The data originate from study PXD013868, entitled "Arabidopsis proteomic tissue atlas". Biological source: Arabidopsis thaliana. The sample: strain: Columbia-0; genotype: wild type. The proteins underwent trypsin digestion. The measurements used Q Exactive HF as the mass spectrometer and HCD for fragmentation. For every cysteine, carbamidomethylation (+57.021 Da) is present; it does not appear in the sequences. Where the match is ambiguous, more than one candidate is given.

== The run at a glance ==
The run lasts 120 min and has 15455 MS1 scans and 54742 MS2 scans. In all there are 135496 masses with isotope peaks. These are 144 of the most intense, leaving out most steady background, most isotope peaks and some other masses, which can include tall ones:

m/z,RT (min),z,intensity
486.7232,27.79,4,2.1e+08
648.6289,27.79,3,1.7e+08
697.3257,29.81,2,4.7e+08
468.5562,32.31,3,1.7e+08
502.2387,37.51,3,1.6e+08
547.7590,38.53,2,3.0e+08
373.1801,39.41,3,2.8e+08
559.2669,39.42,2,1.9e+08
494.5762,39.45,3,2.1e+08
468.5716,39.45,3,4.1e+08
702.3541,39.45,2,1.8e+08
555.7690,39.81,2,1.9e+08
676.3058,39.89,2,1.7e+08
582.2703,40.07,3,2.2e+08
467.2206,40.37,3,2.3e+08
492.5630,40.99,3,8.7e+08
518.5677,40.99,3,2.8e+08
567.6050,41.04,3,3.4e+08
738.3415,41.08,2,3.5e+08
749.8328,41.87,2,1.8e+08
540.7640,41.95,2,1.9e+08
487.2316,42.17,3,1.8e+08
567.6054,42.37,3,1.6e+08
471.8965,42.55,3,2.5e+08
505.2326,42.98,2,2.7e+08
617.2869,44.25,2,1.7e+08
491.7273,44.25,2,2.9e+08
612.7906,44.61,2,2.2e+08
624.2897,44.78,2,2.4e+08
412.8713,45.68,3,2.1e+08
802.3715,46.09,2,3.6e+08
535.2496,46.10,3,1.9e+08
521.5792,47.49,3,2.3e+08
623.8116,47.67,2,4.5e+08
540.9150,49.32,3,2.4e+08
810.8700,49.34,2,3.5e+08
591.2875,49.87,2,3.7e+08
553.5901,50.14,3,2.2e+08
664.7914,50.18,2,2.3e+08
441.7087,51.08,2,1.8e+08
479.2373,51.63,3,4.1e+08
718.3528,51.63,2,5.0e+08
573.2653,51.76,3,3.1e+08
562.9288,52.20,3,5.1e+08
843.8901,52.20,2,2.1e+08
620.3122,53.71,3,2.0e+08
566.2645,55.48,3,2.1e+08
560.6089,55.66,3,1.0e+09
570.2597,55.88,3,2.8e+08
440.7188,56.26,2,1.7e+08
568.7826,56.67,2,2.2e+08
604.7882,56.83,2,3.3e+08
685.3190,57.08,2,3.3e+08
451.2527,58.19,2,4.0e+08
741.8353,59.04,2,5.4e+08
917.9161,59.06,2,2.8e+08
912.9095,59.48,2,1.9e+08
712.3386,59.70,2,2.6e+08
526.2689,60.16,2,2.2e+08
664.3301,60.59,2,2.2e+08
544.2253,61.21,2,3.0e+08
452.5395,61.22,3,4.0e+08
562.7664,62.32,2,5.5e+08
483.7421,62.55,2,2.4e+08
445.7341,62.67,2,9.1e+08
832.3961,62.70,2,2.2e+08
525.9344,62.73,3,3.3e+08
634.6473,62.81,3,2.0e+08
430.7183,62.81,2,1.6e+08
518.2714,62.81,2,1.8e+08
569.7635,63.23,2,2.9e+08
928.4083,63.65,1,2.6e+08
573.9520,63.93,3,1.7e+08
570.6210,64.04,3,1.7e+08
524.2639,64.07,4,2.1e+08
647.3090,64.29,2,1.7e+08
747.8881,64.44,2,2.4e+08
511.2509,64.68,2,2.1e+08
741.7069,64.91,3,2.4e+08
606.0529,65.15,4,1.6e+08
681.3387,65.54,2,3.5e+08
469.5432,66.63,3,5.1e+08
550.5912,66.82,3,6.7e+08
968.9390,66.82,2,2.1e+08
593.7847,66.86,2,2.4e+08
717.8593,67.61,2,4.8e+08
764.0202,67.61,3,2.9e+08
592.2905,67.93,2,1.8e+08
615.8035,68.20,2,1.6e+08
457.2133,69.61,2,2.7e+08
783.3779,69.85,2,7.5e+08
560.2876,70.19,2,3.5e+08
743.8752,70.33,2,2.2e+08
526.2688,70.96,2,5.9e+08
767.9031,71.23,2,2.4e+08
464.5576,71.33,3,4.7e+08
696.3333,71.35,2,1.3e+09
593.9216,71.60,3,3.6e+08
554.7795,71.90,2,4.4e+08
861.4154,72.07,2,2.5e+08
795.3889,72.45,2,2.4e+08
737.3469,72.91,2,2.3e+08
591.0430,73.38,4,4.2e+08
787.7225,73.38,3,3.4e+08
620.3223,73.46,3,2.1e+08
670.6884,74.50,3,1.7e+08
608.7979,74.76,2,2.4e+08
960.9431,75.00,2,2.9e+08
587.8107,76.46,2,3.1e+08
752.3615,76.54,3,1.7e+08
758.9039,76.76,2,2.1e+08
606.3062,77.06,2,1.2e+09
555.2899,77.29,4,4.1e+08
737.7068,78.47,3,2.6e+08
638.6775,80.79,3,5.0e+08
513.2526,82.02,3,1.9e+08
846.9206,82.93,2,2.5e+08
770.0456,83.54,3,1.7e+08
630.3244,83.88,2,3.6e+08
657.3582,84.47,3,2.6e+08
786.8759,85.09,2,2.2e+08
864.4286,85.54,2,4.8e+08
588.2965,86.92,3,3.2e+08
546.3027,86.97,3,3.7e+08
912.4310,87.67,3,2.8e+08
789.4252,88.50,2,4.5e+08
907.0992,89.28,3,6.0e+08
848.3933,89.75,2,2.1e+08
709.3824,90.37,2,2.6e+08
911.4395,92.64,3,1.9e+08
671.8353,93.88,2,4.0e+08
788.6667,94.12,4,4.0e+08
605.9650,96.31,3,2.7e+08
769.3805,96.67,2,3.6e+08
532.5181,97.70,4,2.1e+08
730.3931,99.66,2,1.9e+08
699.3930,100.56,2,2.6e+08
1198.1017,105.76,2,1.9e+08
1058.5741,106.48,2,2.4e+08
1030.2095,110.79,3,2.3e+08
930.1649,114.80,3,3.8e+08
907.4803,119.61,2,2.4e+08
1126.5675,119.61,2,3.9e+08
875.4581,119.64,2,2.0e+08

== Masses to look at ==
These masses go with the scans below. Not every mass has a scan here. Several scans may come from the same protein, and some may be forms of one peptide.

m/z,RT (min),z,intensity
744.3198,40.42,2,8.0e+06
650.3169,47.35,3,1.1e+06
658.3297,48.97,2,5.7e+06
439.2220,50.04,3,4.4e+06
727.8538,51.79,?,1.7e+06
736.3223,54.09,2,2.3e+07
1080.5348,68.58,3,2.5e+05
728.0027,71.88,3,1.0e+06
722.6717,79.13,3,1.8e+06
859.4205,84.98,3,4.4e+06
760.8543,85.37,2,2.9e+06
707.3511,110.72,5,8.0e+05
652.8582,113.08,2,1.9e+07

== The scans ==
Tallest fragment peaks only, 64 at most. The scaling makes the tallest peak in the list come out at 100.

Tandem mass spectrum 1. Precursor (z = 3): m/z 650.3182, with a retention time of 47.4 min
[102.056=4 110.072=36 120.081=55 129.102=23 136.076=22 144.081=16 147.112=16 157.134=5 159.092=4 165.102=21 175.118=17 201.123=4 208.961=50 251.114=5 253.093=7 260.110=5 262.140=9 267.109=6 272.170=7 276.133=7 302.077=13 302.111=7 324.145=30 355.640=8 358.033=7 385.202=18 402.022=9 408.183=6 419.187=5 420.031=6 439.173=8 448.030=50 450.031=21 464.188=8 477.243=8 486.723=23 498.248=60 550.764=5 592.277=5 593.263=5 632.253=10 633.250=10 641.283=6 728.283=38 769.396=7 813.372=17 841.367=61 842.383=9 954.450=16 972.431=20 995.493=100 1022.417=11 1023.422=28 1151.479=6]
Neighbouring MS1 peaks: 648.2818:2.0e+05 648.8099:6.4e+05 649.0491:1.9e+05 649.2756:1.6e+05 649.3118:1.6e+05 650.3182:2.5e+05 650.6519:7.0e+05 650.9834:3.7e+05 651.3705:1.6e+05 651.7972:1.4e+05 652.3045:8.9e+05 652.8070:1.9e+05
Fragment ions: y1 (175.118); y6 (769.396); y6++ (385.202); y8 (995.493); y8++ (498.248); b2 (267.109); b7 (728.283); b8 (841.367); b9 (954.450); b7-H2O++ (355.640); a8 (813.372); int IPEH (477.243); immonium E (102.056); immonium H (110.072)
Sequences that fit:
1) HEESSTGLIPEHNETLR	90%

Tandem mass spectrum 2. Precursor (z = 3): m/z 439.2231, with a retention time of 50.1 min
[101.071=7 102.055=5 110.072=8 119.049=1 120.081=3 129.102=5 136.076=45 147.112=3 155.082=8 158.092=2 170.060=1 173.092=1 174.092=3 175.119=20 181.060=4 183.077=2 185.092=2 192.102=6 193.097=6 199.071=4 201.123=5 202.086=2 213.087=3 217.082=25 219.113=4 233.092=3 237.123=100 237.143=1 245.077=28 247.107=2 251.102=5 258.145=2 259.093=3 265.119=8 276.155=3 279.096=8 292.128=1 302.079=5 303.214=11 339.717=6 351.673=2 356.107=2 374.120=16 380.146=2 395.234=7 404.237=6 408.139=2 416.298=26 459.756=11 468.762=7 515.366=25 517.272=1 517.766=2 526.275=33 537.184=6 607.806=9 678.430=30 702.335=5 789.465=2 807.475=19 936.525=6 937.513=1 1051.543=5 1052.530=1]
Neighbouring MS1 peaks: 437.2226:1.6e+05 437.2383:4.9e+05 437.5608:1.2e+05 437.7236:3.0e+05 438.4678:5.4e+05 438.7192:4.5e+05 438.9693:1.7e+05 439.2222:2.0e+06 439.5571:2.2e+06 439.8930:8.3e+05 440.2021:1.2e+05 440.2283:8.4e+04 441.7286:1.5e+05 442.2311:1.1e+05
Fragment ions: y1 (175.119); y2 (303.214); y3 (416.298); y4 (515.366); y5 (678.430); y5++ (339.717); y6 (807.475); y6++ (404.237); y7++ (468.762); y8 (1051.543); y8++ (526.275); y9++ (607.806); b2 (265.119); b3 (380.146); y1-NH3 (158.092); y6-H2O (789.465); y6-H2O++ (395.234); y7-H2O++ (459.756); y8-H2O++ (517.272); y8-NH3++ (517.766); b2-H2O (247.107); a2 (237.123); int DE-CO (217.082); int DE (245.077); int YD-CO (251.102); int EE (259.093); int YD (279.096); int DEE-H2O (356.107); int DEE (374.120); int YDE (408.139); int YDEE (537.184); immonium E (102.055); immonium Y (136.076)
Sequences that fit:
1) TYDEEYVLKR	99%

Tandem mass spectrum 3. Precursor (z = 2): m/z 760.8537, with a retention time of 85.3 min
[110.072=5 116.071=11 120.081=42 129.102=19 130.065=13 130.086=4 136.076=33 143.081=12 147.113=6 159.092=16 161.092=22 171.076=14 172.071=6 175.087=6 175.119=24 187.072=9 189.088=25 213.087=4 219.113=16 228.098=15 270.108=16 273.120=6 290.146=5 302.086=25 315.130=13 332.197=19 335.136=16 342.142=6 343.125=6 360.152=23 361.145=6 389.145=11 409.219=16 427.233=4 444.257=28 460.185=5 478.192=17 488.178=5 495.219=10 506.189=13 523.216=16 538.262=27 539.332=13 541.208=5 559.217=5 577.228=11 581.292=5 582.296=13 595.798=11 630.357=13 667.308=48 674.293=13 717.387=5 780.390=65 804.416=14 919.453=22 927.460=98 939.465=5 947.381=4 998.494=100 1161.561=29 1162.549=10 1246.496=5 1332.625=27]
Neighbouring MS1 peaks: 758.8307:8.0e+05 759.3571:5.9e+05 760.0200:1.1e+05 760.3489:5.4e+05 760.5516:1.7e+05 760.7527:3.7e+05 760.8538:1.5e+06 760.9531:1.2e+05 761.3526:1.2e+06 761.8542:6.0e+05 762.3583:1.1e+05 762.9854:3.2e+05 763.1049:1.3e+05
Fragment ions: y1 (175.119); y3 (409.219); y4 (538.262); y5 (667.308); y6 (780.390); y7 (927.460); y8 (998.494); y9 (1161.561); y11 (1332.625); b2 (189.088); b4 (360.152); b5 (523.216); b2-H2O (171.076); b3-H2O (228.098); b4-H2O (342.142); b4-NH3 (343.125); b5-NH3 (506.189); b6-NH3 (577.228); a2 (161.092); a5 (495.219); int GN (172.071); int AF (219.113); int TGN (273.120); int AFL (332.197); int GNY (335.136); immonium F (120.081); immonium Y (136.076)
Sequences that fit:
1) STGNYAFLEESFR	99%
Likely interfering peptide: DM[+15.9949]MDKYFIGEIDSSSVPATR, 3+, precursor 760.02. Ions: y4 (444.257); y6 (630.357); y7 (717.387); y9 (919.453)

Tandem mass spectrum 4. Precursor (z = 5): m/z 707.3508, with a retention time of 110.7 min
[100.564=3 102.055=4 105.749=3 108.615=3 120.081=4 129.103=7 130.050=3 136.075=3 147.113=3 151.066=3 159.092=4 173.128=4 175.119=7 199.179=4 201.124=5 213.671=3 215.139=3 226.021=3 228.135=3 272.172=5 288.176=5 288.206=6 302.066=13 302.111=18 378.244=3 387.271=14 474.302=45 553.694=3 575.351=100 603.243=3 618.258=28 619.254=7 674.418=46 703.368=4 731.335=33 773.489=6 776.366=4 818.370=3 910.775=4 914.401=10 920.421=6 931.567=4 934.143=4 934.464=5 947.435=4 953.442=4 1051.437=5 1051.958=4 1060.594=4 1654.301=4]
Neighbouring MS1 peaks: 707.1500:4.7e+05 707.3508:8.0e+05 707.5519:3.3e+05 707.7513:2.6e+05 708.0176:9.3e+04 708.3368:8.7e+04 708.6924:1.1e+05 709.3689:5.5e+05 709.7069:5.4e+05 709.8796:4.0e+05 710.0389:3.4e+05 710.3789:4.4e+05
Fragment ions: y1 (175.119); y2 (288.206); y3 (387.271); y4 (474.302); y5 (575.351); y5++ (288.176); y6 (674.418); y7 (773.489); y9 (931.567); y10 (1060.594); y24+++ (934.143); b5 (618.258); b6 (731.335); y7-H2O++ (378.244); int VT-CO (173.128); int VT (201.124); immonium E (102.055); immonium F (120.081); immonium W (159.092)
Sequences that fit:
1) KNDMELPSSWQQEHDFQKEIESAVVTSVLR isolated at M+2	80%

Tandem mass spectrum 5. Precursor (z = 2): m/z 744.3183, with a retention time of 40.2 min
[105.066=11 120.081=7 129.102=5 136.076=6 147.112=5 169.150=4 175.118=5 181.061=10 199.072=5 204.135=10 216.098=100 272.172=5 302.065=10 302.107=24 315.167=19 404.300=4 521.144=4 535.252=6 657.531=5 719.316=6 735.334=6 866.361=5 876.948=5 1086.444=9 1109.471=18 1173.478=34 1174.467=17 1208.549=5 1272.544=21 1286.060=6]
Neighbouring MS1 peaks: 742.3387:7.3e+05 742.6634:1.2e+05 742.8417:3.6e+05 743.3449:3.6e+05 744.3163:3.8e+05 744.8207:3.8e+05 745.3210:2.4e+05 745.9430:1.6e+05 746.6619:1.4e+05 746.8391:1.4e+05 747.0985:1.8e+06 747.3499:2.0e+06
Fragment ions: y1 (147.112); y2 (204.135); y7 (719.316); y8 (866.361); y10 (1086.444); y11 (1173.478); y12 (1272.544); b2 (216.098); b3 (315.167); y1-H2O (129.102); y11-CH4SO (1109.471); y12-CH4SO (1208.549); b2-NH3 (199.072); immonium Y (136.076)
Sequences that fit:
1) SQVSGYM[+15.9949]GDDDLGK	99%

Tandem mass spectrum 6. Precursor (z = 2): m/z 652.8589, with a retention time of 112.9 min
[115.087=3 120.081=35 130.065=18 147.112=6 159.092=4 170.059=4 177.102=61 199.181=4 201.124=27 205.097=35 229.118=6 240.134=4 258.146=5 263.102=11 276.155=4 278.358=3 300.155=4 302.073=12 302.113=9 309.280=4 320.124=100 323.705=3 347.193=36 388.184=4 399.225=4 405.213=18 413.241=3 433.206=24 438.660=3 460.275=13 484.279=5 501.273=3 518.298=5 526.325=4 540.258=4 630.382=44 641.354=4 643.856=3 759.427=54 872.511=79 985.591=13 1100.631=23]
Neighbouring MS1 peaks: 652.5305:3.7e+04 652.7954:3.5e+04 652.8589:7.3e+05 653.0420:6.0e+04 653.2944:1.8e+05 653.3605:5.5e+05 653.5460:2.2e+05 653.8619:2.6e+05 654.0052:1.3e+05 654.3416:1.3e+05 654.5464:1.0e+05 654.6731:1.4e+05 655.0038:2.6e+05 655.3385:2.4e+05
Fragment ions: y1 (147.112); y2 (276.155); y3 (347.193); y4 (460.275); y6 (630.382); y7 (759.427); y8 (872.511); y9 (985.591); y10 (1100.631); b2 (205.097); b3 (320.124); b4 (433.206); y2-H2O (258.146); b3-H2O (302.113); a2 (177.102); a4 (405.213); prec-H2O++ (643.856); int DI-CO (201.124); int DI (229.118); int FD (263.102); int LEG (300.155); int ILEG (413.241); immonium F (120.081)
Sequences that fit:
1) GFDILEGLIAEK	99%

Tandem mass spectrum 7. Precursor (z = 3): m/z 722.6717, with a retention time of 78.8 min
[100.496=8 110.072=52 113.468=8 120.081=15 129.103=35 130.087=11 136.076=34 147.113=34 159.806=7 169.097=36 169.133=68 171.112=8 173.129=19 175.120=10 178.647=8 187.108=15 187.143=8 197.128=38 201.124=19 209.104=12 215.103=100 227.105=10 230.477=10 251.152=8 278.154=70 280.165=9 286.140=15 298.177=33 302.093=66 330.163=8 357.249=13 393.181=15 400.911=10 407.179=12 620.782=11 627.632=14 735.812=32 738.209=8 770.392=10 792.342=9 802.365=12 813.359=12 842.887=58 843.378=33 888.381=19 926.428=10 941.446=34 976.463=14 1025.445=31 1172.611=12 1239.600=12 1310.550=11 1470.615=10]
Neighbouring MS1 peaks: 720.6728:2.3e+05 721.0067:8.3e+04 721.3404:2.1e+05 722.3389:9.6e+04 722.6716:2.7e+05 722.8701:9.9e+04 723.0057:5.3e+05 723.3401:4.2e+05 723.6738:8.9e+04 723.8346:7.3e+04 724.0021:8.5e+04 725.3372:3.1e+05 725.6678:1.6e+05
Fragment ions: y1 (147.113); y2 (278.154); y3 (393.181); y8 (1025.445); y12 (1470.615); y12++ (735.812); y16+++ (627.632); y17++ (976.463); b2 (215.103); b3 (286.140); y1-H2O (129.103); y1-NH3 (130.087); y6-H2O (813.359); y6-H2O++ (407.179); a2 (187.108); int AP (169.097); int PV-CO (169.133); int VT-CO (173.129); int PV (197.128); int VT (201.124); int IH (251.152); int PVT-H2O (280.165); int PVT (298.177); immonium H (110.072); immonium F (120.081); immonium Y (136.076)
Sequences that fit:
1) VDAPVTICGDIHGQFYDMK	99%

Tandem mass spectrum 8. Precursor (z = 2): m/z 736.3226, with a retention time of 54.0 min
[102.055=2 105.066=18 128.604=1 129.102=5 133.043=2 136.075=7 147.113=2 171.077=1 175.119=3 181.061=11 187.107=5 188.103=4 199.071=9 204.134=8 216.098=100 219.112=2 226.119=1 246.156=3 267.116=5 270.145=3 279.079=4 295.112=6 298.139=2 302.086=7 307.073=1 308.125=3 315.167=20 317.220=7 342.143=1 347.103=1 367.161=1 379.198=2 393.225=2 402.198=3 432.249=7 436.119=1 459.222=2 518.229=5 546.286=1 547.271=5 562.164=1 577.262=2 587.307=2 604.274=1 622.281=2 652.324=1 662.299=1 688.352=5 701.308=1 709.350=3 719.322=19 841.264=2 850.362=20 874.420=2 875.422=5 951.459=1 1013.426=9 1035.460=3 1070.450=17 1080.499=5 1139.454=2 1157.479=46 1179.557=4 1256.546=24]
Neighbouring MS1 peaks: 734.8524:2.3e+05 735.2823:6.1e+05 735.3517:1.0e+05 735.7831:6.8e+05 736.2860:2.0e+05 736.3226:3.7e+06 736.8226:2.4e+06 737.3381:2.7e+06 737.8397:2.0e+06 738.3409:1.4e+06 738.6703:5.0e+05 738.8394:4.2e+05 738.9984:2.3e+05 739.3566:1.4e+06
Against scan 5, the neutral mass is about 15.99 Da lighter. The peaks in common include scan 5's b2, b3, y1, y2 and y7. Shifted by that mass: scan 5's y8 to 850.362, y10 to 1070.450, y11 to 1157.479, y12 to 1256.546.
Fragment ions: y1 (147.113); y2 (204.134); y3 (317.220); y4 (432.249); y5 (547.271); y6 (662.299); y7 (719.322); y8 (850.362); y9 (1013.426); y10 (1070.450); y11 (1157.479); y12 (1256.546); b2 (216.098); b3 (315.167); b4 (402.198); b5 (459.222); b6 (622.281); y1-H2O (129.102); y2-NH3 (187.107); y7-H2O (701.308); b2-NH3 (199.071); b3-NH3 (298.139); b6-H2O (604.274); a2 (188.103); int YM-CO (267.116); int YM (295.112); int SGY (308.125); immonium Y (136.075)
Sequences that fit:
1) SQVSGYMGDDDLGK	99%

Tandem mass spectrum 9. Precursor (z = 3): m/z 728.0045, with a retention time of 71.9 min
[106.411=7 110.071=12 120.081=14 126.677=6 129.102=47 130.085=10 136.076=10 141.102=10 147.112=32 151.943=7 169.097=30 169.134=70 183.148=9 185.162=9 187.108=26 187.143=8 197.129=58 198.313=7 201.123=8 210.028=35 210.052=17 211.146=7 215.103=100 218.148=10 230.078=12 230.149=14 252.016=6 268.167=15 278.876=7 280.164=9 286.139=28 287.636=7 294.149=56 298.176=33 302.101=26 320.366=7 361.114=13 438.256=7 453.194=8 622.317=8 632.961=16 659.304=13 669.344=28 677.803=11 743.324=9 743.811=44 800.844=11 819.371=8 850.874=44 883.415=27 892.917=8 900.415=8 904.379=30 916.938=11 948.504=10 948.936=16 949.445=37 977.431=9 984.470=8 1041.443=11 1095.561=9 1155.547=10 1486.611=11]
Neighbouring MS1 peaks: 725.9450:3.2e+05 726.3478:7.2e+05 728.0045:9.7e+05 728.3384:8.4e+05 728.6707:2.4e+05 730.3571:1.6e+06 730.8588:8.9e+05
Against scan 7, this peptide measures about 16.00 Da heavier. The peaks in common include that scan's b2, b3 and y1. Shifted by that mass, divided by the ion's charge: scan 7's y2 to 294.149, y8 to 1041.443, y12 to 1486.611, y12++ to 743.811, y16+++ to 632.961.
Fragment ions: y1 (147.112); y2 (294.149); y7 (904.379); y8 (1041.443); y12 (1486.611); y12++ (743.811); y14++ (850.874); y15++ (900.415); y16++ (948.936); y16+++ (632.961); y17++ (984.470); b2 (215.103); b3 (286.139); y1-H2O (129.102); y1-NH3 (130.085); y2-CH4SO (230.149); y16-CH4SO++ (916.938); b13-H2O++ (659.304); a2 (187.108); int APV (268.167); int PVT-H2O (280.164); int PVT (298.176); immonium H (110.071); immonium F (120.081); immonium Y (136.076)
Sequences that fit:
1) VDAPVTICGDIHGQFYDM[+15.9949]K	99%

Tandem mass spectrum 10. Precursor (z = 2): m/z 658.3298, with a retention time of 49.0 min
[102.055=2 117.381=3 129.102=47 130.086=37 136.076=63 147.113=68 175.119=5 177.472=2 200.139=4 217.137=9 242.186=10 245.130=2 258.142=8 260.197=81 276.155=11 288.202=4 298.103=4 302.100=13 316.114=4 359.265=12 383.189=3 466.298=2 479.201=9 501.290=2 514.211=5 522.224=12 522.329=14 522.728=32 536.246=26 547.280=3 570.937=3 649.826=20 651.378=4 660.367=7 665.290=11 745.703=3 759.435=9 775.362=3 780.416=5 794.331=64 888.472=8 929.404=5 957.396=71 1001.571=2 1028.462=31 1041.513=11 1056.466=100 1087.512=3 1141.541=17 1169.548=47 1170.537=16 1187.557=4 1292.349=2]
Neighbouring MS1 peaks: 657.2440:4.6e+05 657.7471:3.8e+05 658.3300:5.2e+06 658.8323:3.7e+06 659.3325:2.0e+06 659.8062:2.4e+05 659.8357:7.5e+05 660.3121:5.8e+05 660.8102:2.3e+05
Fragment ions: y1 (147.113); y2 (260.197); y3 (359.265); y4 (522.329); y5 (651.378); y6 (780.416); b4 (536.246); b5 (665.290); b6 (794.331); b7 (957.396); b7++ (479.201); b8 (1056.466); b9 (1169.548); y1-H2O (129.102); y1-NH3 (130.086); y2-H2O (242.186); y9-H2O (1141.541); a7 (929.404); a8 (1028.462); immonium E (102.055); immonium Y (136.076)
Sequences that fit:
1) RTYDEEYVLK	99%

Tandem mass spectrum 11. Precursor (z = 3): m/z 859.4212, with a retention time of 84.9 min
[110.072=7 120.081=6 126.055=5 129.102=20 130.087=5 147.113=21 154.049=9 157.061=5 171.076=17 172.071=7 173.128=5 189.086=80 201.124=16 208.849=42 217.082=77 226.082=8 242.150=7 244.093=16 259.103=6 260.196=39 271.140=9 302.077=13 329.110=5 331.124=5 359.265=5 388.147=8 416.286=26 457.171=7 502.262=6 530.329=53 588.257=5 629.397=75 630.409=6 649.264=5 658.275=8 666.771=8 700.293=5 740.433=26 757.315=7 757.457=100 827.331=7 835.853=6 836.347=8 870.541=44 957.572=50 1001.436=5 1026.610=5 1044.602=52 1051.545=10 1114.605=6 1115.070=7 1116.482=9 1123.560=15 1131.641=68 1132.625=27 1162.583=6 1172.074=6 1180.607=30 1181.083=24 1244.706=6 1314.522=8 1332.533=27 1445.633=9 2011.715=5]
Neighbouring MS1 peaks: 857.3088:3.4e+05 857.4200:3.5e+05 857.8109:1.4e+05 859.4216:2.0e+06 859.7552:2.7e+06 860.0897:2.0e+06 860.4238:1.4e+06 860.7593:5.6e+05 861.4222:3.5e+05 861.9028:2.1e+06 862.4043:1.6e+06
Fragment ions: y1 (147.113); y2 (260.196); y3 (359.265); y4 (416.286); y5 (530.329); y6 (629.397); y7 (757.457); y8 (870.541); y9 (957.572); y10 (1044.602); y11 (1131.641); y12 (1244.706); y19++ (1051.545); y21++ (1123.560); b2 (217.082); b3 (331.124); b4 (388.147); b6 (588.257); b9 (1001.436); b12 (1332.533); b12++ (666.771); b13 (1445.633); y1-H2O (129.102); y1-NH3 (130.087); y7-NH3 (740.433); y11-NH3 (1114.605); y22-NH3++ (1172.074); b5-H2O (457.171); b12-H2O (1314.522); a2 (189.086); int NG (172.071); int SL-CO (173.128); int SL (201.124); int EN-H2O (226.082); int LQ (242.150); int EN (244.093); int NGS (259.103); int VNG (271.140); immonium H (110.072); immonium F (120.081)
Sequences that fit:
1) SENGSLEFHDDTLSSSLQVNGVLK	99%

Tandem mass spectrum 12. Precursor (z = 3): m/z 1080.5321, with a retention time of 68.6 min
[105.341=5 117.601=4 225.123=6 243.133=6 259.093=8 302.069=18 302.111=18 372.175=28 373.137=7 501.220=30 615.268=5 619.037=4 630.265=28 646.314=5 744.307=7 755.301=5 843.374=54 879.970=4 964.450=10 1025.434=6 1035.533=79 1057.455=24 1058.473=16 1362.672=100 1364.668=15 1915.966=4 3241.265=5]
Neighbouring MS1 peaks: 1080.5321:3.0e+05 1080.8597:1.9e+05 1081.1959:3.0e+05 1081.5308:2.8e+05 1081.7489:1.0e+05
Fragment ions: -
Sequences that fit: unidentified

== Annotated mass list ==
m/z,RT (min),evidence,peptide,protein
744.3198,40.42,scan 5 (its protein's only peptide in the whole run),SQVSGYM[+15.9949]GDDDLGK,At3g15020 (rests on one peptide)
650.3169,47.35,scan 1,HEESSTGLIPEHNETLR,WAP
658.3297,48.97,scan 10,RTYDEEYVLK,hypothetical protein (A0A384LA38)
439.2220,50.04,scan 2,TYDEEYVLKR,hypothetical protein (A0A384LA38)
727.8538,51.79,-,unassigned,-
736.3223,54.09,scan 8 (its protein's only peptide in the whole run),SQVSGYMGDDDLGK,At3g15020 (rests on one peptide)
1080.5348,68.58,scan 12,unassigned,-
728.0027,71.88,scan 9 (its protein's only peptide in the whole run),VDAPVTICGDIHGQFYDM[+15.9949]K,PPX2 (rests on one peptide)
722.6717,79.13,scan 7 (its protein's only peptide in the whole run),VDAPVTICGDIHGQFYDMK,PPX2 (rests on one peptide)
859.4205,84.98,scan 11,SENGSLEFHDDTLSSSLQVNGVLK,WAP
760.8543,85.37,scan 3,STGNYAFLEESFR,GNAT5
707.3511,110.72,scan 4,KNDMELPSSWQQEHDFQKEIESAVVTSVLR isolated at M+2 (uncertain),"WAP, if the peptide is right"
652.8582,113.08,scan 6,GFDILEGLIAEK,WAP

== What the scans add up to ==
- Scans 1, 6 and 11: 3 peptides of WPP domain-associated protein (WAP, O64584). These scans cover residues 8-31, 307-323 and 710-721 of its 825 residues. Scan 4 may belong here too.
- Scans 2 and 10: 2 peptides of hypothetical protein (AXX17_At3g07450, A0A384LA38). These scans cover residues 110-120 of its 159 residues.